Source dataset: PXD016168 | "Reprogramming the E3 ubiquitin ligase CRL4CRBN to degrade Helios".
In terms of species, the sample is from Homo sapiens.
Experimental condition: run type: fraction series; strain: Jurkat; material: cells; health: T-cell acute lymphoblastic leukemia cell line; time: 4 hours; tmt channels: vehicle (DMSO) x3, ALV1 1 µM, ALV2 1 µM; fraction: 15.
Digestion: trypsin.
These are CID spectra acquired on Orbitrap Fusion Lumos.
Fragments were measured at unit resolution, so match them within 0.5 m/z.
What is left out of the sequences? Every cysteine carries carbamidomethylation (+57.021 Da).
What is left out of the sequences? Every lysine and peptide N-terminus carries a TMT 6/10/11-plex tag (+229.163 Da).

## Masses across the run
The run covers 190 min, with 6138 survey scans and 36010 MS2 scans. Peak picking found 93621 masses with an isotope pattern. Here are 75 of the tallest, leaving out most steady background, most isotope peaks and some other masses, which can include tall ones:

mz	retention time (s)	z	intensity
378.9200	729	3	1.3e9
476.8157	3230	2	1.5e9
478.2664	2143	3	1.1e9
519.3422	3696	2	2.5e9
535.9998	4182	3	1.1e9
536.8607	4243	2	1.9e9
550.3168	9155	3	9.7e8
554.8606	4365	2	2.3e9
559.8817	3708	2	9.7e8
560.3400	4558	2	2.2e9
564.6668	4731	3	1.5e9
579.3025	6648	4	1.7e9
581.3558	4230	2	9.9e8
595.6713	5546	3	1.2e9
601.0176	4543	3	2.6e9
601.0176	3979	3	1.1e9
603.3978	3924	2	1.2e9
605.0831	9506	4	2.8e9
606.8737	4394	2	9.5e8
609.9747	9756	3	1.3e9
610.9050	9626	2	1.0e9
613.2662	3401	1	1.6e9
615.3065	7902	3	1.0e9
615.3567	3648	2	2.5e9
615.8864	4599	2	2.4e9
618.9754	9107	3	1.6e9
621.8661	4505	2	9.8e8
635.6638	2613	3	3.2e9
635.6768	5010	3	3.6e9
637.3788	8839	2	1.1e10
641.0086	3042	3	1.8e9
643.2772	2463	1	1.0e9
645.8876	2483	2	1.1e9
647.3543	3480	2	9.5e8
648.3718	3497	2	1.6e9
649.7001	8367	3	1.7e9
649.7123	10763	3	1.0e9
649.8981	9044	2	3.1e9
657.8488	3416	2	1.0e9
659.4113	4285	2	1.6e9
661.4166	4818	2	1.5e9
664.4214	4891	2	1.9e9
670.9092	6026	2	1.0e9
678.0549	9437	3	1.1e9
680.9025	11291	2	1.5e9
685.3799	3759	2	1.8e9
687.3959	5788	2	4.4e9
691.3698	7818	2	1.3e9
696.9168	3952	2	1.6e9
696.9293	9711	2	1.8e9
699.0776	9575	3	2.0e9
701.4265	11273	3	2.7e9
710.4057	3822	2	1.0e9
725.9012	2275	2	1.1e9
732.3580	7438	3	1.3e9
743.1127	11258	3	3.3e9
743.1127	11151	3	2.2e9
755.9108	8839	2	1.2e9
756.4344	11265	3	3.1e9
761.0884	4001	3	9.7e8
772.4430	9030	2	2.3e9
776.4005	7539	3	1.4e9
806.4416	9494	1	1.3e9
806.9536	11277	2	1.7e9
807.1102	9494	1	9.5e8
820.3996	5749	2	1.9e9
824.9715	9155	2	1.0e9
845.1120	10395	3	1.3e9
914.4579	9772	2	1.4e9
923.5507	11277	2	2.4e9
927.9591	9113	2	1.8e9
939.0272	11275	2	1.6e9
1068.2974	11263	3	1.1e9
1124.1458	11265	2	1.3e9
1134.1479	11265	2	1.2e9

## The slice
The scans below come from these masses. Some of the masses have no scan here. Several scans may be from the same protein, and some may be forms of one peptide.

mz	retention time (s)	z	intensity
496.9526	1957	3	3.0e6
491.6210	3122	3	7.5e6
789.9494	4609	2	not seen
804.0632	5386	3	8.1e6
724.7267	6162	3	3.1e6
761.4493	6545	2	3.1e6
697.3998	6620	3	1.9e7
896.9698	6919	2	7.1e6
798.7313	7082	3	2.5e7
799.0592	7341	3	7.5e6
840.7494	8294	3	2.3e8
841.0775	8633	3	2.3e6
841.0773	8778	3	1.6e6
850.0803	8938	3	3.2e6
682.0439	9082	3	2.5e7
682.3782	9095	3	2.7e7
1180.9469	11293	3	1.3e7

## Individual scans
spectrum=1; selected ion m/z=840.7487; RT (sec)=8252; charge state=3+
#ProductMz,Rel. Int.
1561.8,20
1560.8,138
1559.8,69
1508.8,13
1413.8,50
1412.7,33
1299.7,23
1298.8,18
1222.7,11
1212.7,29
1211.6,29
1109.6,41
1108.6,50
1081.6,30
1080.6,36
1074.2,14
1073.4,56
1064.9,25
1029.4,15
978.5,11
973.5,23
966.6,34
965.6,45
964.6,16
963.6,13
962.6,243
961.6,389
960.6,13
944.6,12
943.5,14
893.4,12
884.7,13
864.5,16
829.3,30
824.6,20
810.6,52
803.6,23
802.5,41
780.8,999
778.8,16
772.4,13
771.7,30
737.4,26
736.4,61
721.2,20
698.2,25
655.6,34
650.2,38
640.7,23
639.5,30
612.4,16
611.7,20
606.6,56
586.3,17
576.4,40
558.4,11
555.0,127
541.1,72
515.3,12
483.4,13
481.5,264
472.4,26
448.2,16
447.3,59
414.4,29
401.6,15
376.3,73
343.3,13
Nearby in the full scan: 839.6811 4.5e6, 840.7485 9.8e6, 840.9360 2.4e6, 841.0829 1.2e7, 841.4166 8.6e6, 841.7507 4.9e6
Candidate: IAPQYYDMSNFPQCEAK (prob. 0.99)
From: ATP-dependent RNA helicase DHX15 (DHX15, O43143)
Marked peaks:
mz,ion
376.3,y1
447.3,y2
576.4,y3
736.4,y4
961.6,y6
481.5,y6++
1108.6,y7
555.0,y7++
1222.7,y8
655.6,y9++
414.4,b2
639.5,b4
802.5,b5
965.6,b6
1080.6,b7
1211.6,b8
1412.7,b10
1559.8,b11
780.8,b11++
448.2,y2 13C
737.4,y4 13C
803.6,b5 13C
962.6,y6 13C
966.6,b6 13C
1081.6,b7 13C
1109.6,y7 13C

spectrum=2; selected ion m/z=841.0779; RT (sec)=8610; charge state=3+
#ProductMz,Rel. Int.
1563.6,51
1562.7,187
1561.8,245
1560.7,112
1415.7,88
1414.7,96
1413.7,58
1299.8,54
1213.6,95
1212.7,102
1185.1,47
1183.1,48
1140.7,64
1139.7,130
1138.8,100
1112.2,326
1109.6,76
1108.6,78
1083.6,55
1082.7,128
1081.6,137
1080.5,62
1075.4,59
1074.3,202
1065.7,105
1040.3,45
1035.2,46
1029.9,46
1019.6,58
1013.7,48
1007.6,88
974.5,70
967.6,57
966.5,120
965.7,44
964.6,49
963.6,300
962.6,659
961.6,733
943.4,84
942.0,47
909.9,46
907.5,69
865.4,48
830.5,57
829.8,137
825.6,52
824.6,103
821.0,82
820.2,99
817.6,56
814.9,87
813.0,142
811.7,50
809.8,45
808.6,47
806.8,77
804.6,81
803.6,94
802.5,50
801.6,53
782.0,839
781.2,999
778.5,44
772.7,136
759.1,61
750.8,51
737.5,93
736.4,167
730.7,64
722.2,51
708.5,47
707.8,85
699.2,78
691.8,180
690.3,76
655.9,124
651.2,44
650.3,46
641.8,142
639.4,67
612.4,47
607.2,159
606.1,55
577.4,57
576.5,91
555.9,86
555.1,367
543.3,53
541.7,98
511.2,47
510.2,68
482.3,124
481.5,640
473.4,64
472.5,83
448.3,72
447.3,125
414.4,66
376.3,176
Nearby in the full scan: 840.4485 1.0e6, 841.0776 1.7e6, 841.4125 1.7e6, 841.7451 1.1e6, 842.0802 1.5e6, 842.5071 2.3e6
Candidate: IAPQ[+0.9840]YYDMSNFPQCEAK (prob. 0.30) / IAPQYYDMSN[+0.9840]FPQCEAK (prob. 0.20)
Too few site-determining ions to place the modification firmly.
From: ATP-dependent RNA helicase DHX15 (DHX15, O43143), if the peptide is right
Marked peaks, taking the likeliest candidate:
mz,ion
376.3,y1
447.3,y2
576.5,y3
736.4,y4
961.6,y6
481.5,y6++
1108.6,y7
555.1,y7++
778.5,y11++
414.4,b2
803.6,b5
966.5,b6
1081.6,b7
1212.7,b8
607.2,b8++
1413.7,b10
707.8,b10++
1560.7,b11
781.2,b11++
829.8,b12++
943.4,y6-H2O
737.5,y4 13C
967.6,b6 13C
1213.6,b8 13C

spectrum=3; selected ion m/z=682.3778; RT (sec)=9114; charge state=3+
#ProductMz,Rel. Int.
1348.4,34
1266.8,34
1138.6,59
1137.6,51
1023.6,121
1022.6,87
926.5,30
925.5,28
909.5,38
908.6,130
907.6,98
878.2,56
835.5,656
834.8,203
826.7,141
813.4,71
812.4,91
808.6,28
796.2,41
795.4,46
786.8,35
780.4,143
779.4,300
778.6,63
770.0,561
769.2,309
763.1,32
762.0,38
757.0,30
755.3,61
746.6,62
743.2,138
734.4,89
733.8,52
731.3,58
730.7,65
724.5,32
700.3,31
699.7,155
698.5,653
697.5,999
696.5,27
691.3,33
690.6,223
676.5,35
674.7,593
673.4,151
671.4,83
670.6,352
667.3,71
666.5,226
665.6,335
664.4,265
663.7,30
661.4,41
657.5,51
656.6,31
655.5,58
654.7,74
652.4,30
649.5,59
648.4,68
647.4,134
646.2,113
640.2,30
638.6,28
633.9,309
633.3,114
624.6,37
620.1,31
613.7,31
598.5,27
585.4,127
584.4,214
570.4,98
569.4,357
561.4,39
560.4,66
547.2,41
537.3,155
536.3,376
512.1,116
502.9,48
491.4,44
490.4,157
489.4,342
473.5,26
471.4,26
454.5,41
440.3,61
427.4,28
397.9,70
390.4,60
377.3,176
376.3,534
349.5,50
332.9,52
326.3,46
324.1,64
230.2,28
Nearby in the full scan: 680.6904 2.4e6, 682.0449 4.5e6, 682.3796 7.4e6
Candidate: IAGILPLDN[+0.9840]EDQCK (prob. 0.80) / IAGILPLDNEDQCK at M+1 (prob. 0.10)
Deamidation and a 13C precursor both add about 1 Da.
From: Centriolar coiled-coil protein of 110 kDa (CCP110, O43303)
Marked peaks, taking the likeliest candidate:
mz,ion
376.3,y1
536.3,y2
664.4,y3
779.4,y4
908.6,y5
1023.6,y6
1138.6,y7
674.7,y9++
471.4,b3
584.4,b4
697.5,b5
907.6,b7
1022.6,b8
512.1,b8++
1137.6,b9
569.4,b9++
1266.8,b10
633.9,b10++
835.5,b13++
647.4,y3-NH3
826.7,b13-H2O++
377.3,y1 13C
537.3,y2 13C
648.4,y3-NH3 13C
780.4,y4 13C
909.5,y5 13C

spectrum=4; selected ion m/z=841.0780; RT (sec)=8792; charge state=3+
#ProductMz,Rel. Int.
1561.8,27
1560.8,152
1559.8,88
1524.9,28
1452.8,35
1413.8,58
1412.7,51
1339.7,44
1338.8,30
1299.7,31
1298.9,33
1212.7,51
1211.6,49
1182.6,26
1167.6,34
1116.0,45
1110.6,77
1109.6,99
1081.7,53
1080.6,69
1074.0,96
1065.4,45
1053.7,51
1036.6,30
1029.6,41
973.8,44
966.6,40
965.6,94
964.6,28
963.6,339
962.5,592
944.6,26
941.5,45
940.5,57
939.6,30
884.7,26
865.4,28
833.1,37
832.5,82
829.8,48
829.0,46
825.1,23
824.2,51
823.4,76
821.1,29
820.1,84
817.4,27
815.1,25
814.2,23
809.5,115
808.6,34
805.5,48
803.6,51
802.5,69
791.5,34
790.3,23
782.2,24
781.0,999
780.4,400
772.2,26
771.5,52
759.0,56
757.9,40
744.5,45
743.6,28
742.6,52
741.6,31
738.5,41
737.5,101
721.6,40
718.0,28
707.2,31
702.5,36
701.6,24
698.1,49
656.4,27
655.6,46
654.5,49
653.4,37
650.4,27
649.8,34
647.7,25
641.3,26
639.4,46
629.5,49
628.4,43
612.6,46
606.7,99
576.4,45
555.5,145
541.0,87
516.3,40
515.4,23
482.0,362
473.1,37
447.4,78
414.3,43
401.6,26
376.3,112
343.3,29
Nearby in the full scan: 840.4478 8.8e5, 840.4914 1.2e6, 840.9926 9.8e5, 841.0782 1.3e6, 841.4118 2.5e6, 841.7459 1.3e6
Compared with scan 1, this peptide measures about 0.99 Da heavier. Recurring here: scan 1's b8, b10, b11, b11++, y1, y2, y3 and y7++.
Candidate: IAPQYYDMSNFPQ[+0.9840]CEAK (prob. 0.98)
From: ATP-dependent RNA helicase DHX15 (DHX15, O43143)
Marked peaks:
mz,ion
376.3,y1
447.4,y2
576.4,y3
865.4,y5
962.5,y6
482.0,y6++
1109.6,y7
555.5,y7++
343.3,b1
414.3,b2
639.4,b4
802.5,b5
965.6,b6
1080.6,b7
541.0,b7++
1211.6,b8
606.7,b8++
1412.7,b10
1559.8,b11
780.4,b11++
944.6,y6-H2O
820.1,b12-H2O++
963.6,y6 13C
966.6,b6 13C
1081.7,b7 13C
1110.6,y7 13C

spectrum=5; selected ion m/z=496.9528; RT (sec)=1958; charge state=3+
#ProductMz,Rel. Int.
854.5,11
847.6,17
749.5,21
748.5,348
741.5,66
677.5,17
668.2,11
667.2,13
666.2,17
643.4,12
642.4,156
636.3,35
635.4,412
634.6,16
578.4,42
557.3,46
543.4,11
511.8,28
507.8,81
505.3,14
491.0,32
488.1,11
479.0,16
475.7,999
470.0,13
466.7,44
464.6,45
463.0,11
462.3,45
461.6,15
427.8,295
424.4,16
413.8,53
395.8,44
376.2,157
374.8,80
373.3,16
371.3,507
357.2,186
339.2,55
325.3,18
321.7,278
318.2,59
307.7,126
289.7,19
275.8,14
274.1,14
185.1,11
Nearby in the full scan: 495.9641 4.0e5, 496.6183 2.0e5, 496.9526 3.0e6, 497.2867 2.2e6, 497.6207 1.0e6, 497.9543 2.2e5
Candidate: M[+15.9949]QHVICVK (prob. 0.99)
From: DDB1- and CUL4-associated factor 13 (DCAF13, Q9NV06)
Marked peaks:
mz,ion
376.2,y1
635.4,y3
318.2,y3++
748.5,y4
374.8,y4++
642.4,b3
321.7,b3++
741.5,b4
371.3,b4++
854.5,b5
427.8,b5++
507.8,b6++
491.0,p-H2O+++
636.3,y3 13C
643.4,b3 13C
749.5,y4 13C

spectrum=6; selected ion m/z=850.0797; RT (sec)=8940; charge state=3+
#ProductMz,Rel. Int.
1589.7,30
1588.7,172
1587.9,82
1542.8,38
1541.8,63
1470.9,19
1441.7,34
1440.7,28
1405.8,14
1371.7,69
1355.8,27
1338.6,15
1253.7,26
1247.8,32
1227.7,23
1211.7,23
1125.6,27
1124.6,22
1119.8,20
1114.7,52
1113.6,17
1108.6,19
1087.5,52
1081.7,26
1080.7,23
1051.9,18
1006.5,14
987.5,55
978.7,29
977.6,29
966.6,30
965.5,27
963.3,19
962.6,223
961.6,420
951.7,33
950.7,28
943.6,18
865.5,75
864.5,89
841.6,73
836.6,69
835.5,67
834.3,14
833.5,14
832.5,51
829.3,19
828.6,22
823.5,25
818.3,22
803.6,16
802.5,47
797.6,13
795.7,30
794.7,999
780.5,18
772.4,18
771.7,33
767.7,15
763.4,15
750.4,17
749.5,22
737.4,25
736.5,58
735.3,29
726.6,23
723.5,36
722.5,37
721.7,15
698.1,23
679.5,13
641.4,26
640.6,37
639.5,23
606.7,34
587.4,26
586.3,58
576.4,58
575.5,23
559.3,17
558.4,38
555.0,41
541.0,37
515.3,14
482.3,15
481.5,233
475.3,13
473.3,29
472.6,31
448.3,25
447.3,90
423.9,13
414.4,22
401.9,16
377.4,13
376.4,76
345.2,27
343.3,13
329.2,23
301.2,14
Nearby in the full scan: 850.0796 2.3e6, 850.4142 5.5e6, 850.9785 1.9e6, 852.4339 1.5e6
Against scan 1, this peptide measures about 27.99 Da heavier. Recurring here: that scan's b7, b8, y1, y2, y3, y4, y6 and y6++. Shifted by that mass, divided by the ion's charge: scan 1's b10 to 1440.7, b11 to 1587.9, b11++ to 794.7.
Candidate: IAPQYYDMS[+27.9949]NFPQCEAK (prob. 0.85)
From: ATP-dependent RNA helicase DHX15 (DHX15, O43143)
Marked peaks:
mz,ion
376.4,y1
447.3,y2
576.4,y3
736.5,y4
864.5,y5
961.6,y6
481.5,y6++
414.4,b2
639.5,b4
802.5,b5
965.5,b6
1080.7,b7
1211.7,b8
1440.7,b10
1587.9,b11
794.7,b11++
558.4,y3-H2O
377.4,y1 13C
448.3,y2 13C
559.3,y3-H2O 13C
737.4,y4 13C
803.6,b5 13C
962.6,y6 13C

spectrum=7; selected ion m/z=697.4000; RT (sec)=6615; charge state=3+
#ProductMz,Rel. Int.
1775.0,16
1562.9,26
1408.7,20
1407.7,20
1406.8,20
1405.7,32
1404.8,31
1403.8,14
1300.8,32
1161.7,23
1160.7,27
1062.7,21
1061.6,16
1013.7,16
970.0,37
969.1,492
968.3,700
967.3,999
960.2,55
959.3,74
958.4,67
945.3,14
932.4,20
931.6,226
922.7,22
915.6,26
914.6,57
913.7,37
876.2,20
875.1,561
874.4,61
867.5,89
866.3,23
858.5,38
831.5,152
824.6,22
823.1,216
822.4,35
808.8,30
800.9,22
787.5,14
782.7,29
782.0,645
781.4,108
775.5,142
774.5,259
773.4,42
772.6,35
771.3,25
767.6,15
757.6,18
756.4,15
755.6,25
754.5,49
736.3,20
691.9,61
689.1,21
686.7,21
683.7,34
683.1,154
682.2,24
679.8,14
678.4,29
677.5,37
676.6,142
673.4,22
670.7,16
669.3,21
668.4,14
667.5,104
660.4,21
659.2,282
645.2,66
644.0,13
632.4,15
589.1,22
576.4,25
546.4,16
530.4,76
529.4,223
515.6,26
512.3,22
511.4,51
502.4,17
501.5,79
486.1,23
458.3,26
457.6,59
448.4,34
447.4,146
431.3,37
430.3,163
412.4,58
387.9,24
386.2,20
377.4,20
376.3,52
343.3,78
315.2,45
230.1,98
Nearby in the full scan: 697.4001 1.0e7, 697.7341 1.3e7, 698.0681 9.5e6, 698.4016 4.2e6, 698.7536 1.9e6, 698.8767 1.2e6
Candidate: LSVPQCFVRPTEAK (prob. 0.99)
From: ATP-dependent RNA helicase DHX15 (DHX15, O43143)
Marked peaks:
mz,ion
376.3,y1
447.4,y2
576.4,y3
774.5,y5
589.1,y8++
781.4,y11++
874.4,y13++
343.3,b1
430.3,b2
529.4,b3
754.5,b5
914.6,b6
1061.6,b7
1160.7,b8
659.2,b9++
913.7,y6-NH3
511.4,b3-H2O
315.2,a1
501.5,a3
431.3,b2 13C
448.4,y2 13C
512.3,b3-H2O 13C
530.4,b3 13C
755.6,b5 13C
775.5,y5 13C
915.6,b6 13C
1161.7,b8 13C

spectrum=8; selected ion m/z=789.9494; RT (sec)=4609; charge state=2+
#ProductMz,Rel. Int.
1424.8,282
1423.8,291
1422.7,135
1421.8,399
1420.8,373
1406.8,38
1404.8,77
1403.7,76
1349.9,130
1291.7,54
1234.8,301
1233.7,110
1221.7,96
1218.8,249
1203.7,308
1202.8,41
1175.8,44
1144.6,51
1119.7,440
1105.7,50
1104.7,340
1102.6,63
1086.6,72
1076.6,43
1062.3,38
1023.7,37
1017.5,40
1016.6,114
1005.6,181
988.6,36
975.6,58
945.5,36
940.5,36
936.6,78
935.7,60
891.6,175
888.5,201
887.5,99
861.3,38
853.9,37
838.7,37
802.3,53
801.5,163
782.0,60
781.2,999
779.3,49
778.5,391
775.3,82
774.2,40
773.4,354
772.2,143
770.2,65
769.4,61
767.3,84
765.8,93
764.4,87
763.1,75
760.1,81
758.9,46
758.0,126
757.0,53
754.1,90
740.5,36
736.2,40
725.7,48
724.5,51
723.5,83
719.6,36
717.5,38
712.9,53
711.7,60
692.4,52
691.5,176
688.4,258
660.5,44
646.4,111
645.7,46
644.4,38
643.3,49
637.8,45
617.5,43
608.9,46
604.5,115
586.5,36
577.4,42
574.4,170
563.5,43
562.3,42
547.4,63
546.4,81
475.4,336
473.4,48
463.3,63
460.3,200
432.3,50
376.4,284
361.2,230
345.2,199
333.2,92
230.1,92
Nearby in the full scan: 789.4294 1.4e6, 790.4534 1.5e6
Candidate: MVNNLSSEVK (prob. 0.99)
From: E3 ubiquitin-protein ligase RNF8 (RNF8, O76064)
Marked peaks:
mz,ion
376.4,y1
475.4,y2
604.5,y3
691.5,y4
778.5,y5
891.6,y6
1005.6,y7
1119.7,y8
1218.8,y9
361.2,b1
460.3,b2
574.4,b3
688.4,b4
801.5,b5
888.5,b6
975.6,b7
1104.7,b8
1203.7,b9
988.6,y7-NH3
1102.6,y8-NH3
1086.6,b8-H2O
333.2,a1
432.3,a2
546.4,a3
660.5,a4
1076.6,a8
781.2,p-H2O++
692.4,y4 13C
779.3,y5 13C
1105.7,b8 13C

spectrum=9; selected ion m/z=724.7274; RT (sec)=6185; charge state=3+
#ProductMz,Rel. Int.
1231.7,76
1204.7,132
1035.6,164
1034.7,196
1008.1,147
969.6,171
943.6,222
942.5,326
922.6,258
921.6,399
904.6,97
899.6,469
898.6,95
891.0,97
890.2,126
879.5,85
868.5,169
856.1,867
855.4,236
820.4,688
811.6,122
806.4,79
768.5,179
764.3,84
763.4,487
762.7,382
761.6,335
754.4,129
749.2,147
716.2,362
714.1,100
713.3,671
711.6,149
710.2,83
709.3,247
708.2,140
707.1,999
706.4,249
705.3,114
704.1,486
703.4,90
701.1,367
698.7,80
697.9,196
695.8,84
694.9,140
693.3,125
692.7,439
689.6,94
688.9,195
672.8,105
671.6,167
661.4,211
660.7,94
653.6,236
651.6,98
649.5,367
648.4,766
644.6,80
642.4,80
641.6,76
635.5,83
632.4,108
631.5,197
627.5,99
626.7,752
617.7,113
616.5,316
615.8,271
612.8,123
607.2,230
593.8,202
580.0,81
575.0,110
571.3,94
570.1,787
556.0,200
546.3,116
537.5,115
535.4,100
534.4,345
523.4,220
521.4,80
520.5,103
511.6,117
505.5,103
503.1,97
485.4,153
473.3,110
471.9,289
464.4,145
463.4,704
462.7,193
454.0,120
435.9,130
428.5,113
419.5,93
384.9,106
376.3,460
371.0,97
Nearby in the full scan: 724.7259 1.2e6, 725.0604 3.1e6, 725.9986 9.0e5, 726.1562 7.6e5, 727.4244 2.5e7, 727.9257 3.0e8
Candidate: WTGGHSSPVLCLNASK (prob. 0.99)
From: WD repeat-containing protein 53 (WDR53, Q7Z5U6)
Marked peaks:
mz,ion
376.3,y1
463.4,y2
534.4,y3
648.4,y4
761.6,y5
921.6,y6
1034.7,y7
384.9,b5++
942.5,b7
471.9,b7++
520.5,b8++
570.1,b9++
626.7,b10++
706.4,b11++
904.6,y6-NH3
855.4,b6 or b14++
464.4,y2 13C
535.4,y3 13C
649.5,y4 13C
922.6,y6 13C
943.6,b7 13C
1035.6,y7 13C

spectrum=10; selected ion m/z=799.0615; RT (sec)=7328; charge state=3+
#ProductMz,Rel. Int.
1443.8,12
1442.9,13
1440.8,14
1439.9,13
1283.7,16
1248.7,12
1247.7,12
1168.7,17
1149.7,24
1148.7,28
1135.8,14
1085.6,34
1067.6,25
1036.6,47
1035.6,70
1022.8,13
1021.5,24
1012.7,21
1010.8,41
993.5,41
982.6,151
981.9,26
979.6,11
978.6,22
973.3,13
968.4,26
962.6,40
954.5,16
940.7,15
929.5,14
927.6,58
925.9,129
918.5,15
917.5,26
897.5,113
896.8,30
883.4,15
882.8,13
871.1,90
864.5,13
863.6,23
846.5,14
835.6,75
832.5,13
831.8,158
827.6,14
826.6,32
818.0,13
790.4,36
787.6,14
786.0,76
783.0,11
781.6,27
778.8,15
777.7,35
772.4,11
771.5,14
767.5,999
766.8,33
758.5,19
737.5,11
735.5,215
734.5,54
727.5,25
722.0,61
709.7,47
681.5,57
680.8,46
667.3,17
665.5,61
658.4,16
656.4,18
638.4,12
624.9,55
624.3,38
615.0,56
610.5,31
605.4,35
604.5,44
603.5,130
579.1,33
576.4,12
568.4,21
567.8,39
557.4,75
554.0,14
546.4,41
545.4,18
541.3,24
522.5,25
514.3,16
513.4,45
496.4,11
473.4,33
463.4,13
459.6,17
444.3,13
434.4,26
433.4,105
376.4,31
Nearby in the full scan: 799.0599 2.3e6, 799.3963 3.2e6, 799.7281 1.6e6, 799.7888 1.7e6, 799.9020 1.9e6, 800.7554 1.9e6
Candidate: FHCQN[+0.9840]GCILGDEMGLGK (prob. 0.95) / FHCQ[+0.9840]NGCILGDEMGLGK (prob. 0.05)
Too few site-determining ions to place the modification firmly.
From: Chromodomain-helicase-DNA-binding protein 1-like (CHD1L, Q86WJ1)
Marked peaks, taking the likeliest candidate:
mz,ion
376.4,y1
433.4,y2
546.4,y3
603.5,y4
734.5,y5
863.6,y6
978.6,y7
1035.6,y8
1148.7,y9
917.5,b5
624.3,b8++
680.8,b9++
831.8,b12++
925.9,b14++
434.4,y2 13C
604.5,y4 13C
864.5,y6 13C
918.5,b5 13C
979.6,y7 13C
1036.6,y8 13C
1149.7,y9 13C

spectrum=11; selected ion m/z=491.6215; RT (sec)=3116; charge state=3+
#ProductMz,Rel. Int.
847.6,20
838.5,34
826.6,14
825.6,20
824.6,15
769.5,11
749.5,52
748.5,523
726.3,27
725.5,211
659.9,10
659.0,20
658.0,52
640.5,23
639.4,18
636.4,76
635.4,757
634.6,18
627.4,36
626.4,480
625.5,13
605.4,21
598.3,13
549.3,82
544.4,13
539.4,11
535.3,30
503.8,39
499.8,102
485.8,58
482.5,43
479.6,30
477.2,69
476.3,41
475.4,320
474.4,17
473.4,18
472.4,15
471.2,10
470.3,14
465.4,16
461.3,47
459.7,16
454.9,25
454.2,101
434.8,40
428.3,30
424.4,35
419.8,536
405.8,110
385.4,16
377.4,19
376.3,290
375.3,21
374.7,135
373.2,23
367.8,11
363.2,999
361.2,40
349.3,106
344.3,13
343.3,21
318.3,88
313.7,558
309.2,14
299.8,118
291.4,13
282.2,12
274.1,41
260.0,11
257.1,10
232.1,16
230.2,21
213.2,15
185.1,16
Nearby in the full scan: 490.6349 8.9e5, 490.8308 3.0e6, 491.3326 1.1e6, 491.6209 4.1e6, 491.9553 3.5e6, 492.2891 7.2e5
Compared with scan 5, this peptide measures about 15.99 Da lighter. Recurring here: scan 5's y1, y3, y3++, y4 and y4++. Shifted by that mass, divided by the ion's charge: that scan's b3 to 626.4, b3++ to 313.7, b4 to 725.5, b4++ to 363.2, b5 to 838.5.
Candidate: MQHVICVK (prob. 0.99)
From: DDB1- and CUL4-associated factor 13 (DCAF13, Q9NV06)
Marked peaks:
mz,ion
376.3,y1
475.4,y2
635.4,y3
318.3,y3++
748.5,y4
374.7,y4++
847.6,y5
424.4,y5++
361.2,b1
626.4,b3
313.7,b3++
725.5,b4
363.2,b4++
838.5,b5
419.8,b5++
499.8,b6++
549.3,b7++
461.3,a2
377.4,y1 13C
476.3,y2 13C
627.4,b3 13C
636.4,y3 13C
726.3,b4 13C
749.5,y4 13C

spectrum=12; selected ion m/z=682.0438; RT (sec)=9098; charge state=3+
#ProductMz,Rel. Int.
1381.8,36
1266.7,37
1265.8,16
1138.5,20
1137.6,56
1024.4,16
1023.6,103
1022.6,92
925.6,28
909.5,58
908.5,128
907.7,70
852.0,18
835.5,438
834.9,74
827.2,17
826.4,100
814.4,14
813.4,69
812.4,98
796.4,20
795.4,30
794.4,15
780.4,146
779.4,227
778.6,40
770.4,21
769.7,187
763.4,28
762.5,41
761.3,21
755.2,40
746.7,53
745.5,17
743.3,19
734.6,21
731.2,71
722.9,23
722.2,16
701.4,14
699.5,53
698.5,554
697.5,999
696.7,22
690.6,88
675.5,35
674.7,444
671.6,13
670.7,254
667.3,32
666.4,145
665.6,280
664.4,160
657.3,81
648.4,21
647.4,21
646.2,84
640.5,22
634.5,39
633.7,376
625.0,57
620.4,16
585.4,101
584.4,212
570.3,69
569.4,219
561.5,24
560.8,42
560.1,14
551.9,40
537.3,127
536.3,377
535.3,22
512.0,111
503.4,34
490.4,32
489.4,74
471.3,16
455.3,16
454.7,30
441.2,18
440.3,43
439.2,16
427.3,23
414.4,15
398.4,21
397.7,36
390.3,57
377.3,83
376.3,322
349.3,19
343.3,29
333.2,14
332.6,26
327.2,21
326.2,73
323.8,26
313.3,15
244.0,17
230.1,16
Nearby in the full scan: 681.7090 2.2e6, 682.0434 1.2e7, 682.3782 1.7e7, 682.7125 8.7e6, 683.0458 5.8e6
Candidate: IAGILPLDNEDQCK (prob. 0.99)
From: Centriolar coiled-coil protein of 110 kDa (CCP110, O43303)
Marked peaks:
mz,ion
376.3,y1
536.3,y2
664.4,y3
779.4,y4
390.3,y4++
908.5,y5
1137.6,y7
674.7,y9++
343.3,b1
414.4,b2
584.4,b4
697.5,b5
907.7,b7
1022.6,b8
512.0,b8++
1265.8,b10
633.7,b10++
761.3,y4-H2O
762.5,y4-NH3
665.6,y9-H2O++
377.3,y1 13C
537.3,y2 13C
585.4,b4 13C
698.5,b5 13C
780.4,y4 13C
909.5,y5 13C
1138.5,y7 13C

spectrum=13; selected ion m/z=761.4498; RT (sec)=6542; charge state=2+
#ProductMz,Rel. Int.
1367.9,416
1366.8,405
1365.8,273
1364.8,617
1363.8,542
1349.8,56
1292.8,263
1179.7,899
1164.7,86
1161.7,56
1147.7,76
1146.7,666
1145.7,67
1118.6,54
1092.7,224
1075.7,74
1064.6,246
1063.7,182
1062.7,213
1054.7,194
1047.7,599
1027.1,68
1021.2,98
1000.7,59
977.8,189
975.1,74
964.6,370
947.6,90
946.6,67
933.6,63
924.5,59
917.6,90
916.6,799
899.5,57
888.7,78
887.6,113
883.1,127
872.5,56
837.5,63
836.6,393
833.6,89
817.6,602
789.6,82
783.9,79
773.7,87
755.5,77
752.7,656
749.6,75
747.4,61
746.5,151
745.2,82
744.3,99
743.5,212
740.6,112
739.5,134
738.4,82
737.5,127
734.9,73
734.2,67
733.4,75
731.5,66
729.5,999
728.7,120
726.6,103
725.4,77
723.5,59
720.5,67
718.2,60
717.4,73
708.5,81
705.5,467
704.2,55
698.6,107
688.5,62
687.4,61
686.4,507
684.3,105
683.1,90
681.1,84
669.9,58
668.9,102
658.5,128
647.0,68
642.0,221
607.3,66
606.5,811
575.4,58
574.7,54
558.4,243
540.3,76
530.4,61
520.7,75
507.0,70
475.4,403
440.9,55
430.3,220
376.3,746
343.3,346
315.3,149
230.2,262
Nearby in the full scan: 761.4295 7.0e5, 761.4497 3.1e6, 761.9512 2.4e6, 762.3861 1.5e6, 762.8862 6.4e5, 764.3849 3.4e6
Candidate: LSQQMVMVK (prob. 0.99)
From: Non-receptor tyrosine-protein kinase TYK2 (TYK2, P29597)
Marked peaks:
mz,ion
376.3,y1
475.4,y2
606.5,y3
705.5,y4
836.6,y5
964.6,y6
1092.7,y7
1179.7,y8
343.3,b1
430.3,b2
558.4,b3
686.4,b4
817.6,b5
916.6,b6
1047.7,b7
1146.7,b8
688.5,y4-NH3
946.6,y6-H2O
947.6,y6-NH3
1075.7,y7-NH3
1161.7,y8-H2O
899.5,b6-NH3
315.3,a1
530.4,a3
658.5,a4
789.6,a5
752.7,p-H2O++
607.3,y3 13C
687.4,b4 13C
837.5,y5 13C
917.6,b6 13C
1147.7,b8 13C

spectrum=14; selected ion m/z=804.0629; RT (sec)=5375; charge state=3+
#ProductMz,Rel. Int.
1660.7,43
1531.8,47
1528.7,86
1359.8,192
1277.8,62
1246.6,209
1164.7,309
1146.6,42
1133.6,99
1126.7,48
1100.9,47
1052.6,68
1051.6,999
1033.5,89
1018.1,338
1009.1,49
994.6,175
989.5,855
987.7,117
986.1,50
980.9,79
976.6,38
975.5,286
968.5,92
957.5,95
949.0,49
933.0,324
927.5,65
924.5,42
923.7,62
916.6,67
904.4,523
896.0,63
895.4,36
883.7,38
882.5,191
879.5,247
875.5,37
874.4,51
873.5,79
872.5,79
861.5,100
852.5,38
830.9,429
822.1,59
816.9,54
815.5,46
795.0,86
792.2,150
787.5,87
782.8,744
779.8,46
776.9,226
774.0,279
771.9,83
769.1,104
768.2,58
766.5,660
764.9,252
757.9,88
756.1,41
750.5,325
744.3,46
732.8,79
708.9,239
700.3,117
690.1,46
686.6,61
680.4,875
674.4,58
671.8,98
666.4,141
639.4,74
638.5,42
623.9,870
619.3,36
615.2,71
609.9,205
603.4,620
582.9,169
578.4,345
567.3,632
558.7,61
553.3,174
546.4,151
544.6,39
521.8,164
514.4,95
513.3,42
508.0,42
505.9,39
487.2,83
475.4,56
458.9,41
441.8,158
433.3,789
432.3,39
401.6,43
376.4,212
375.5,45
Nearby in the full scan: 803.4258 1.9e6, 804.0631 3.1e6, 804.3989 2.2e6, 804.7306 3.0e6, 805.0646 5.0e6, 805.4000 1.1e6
Relative to scan 10, the neutral mass is about 15.00 Da heavier. The peaks in common include scan 10's b8++, b9++, y1, y2, y3 and y4. Moved by the same mass, divided by the ion's charge: scan 10's b14++ to 933.0.
Candidate: FHCQNGCILGDEM[+15.9949]GLGK (prob. 0.99)
From: Chromodomain-helicase-DNA-binding protein 1-like (CHD1L, Q86WJ1)
Marked peaks:
mz,ion
376.4,y1
433.3,y2
546.4,y3
603.4,y4
750.5,y5
879.5,y6
994.6,y7
1051.6,y8
1164.7,y9
582.9,y9++
1277.8,y10
639.4,y10++
949.0,y15++
514.4,b2
674.4,b3
916.6,b5
458.9,b5++
487.2,b6++
1133.6,b7
567.3,b7++
1246.6,b8
623.9,b8++
1359.8,b9
680.4,b9++
708.9,b10++
1531.8,b11
766.5,b11++
1660.7,b12
830.9,b12++
904.4,b13++
933.0,b14++
989.5,b15++
1018.1,b16++
861.5,y6-H2O
1146.6,y9-H2O
895.4,b13-H2O++
1052.6,y8 13C

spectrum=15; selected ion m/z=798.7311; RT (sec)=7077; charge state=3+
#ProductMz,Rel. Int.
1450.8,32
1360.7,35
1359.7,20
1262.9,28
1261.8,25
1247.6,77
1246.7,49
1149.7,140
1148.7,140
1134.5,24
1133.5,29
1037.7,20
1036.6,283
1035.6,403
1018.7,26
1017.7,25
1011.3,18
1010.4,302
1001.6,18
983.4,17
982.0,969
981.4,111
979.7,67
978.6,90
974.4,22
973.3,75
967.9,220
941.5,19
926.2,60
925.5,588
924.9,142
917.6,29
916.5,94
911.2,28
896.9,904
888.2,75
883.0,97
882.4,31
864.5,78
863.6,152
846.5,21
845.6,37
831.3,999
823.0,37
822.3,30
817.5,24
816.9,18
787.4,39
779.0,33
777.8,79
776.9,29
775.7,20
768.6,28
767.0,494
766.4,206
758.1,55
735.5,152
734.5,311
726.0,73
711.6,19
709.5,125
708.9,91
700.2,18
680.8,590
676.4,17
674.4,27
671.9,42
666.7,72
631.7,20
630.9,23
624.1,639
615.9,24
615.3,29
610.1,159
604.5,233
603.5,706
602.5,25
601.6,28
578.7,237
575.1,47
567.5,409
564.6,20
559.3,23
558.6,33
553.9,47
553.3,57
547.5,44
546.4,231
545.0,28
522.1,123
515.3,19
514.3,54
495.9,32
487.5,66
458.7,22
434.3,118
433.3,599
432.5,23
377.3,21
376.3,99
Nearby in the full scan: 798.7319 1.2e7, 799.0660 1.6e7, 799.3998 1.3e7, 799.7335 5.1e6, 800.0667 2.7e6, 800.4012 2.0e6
Against scan 10, this peptide measures about 0.99 Da lighter. Recurring here: scan 10's y2, y3, y4, y5, y6, y7, y8 and y9.
Candidate: FHCQNGCILGDEMGLGK (prob. 0.99)
From: Chromodomain-helicase-DNA-binding protein 1-like (CHD1L, Q86WJ1)
Marked peaks:
mz,ion
376.3,y1
433.3,y2
546.4,y3
603.5,y4
734.5,y5
863.6,y6
978.6,y7
1035.6,y8
1148.7,y9
575.1,y9++
1261.8,y10
514.3,b2
674.4,b3
916.5,b5
1133.5,b7
567.5,b7++
1246.7,b8
624.1,b8++
1359.7,b9
680.8,b9++
708.9,b10++
766.4,b11++
831.3,b12++
896.9,b13++
924.9,b14++
981.4,b15++
1010.4,b16++
845.6,y6-H2O
1017.7,y8-H2O
434.3,y2 13C
515.3,b2 13C
547.5,y3 13C
604.5,y4 13C
735.5,y5 13C
864.5,y6 13C
917.6,b5 13C
979.7,y7 13C
1036.6,y8 13C
1134.5,b7 13C

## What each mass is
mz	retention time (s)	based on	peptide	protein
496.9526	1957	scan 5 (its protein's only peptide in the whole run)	M[+15.9949]QHVICVK	DCAF13 (rests on one peptide)
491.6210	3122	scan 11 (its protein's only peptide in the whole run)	MQHVICVK	DCAF13 (rests on one peptide)
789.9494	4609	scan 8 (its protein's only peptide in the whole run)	MVNNLSSEVK	RNF8 (rests on one peptide)
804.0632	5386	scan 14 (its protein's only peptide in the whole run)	FHCQNGCILGDEM[+15.9949]GLGK	CHD1L (rests on one peptide)
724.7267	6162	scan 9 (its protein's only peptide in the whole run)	WTGGHSSPVLCLNASK	WDR53 (rests on one peptide)
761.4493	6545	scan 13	LSQQMVMVK	TYK2
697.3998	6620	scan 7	LSVPQCFVRPTEAK	DHX15
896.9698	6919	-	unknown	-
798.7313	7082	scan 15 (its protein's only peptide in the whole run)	FHCQNGCILGDEMGLGK	CHD1L (rests on one peptide)
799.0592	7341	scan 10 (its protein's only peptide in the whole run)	FHCQN[+0.9840]GCILGDEMGLGK (site uncertain)	CHD1L (rests on one peptide)
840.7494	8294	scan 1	IAPQYYDMSNFPQCEAK	DHX15
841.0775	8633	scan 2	IAPQ[+0.9840]YYDMSNFPQCEAK (only a guess)	DHX15, if the peptide is right
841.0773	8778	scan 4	IAPQYYDMSNFPQ[+0.9840]CEAK	DHX15
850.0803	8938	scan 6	IAPQYYDMS[+27.9949]NFPQCEAK	DHX15
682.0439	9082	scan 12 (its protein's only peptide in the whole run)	IAGILPLDNEDQCK	CCP110 (rests on one peptide)
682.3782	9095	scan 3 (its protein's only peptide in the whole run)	IAGILPLDN[+0.9840]EDQCK (uncertain)	CCP110 (rests on one peptide)
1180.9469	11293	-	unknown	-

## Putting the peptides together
- Scans 1, 4, 6 and 7: 2 peptides of ATP-dependent RNA helicase DHX15 (DHX15, O43143). These scans cover residues 594-607 and 761-777 of its 795 residues. Scan 2 may belong here too.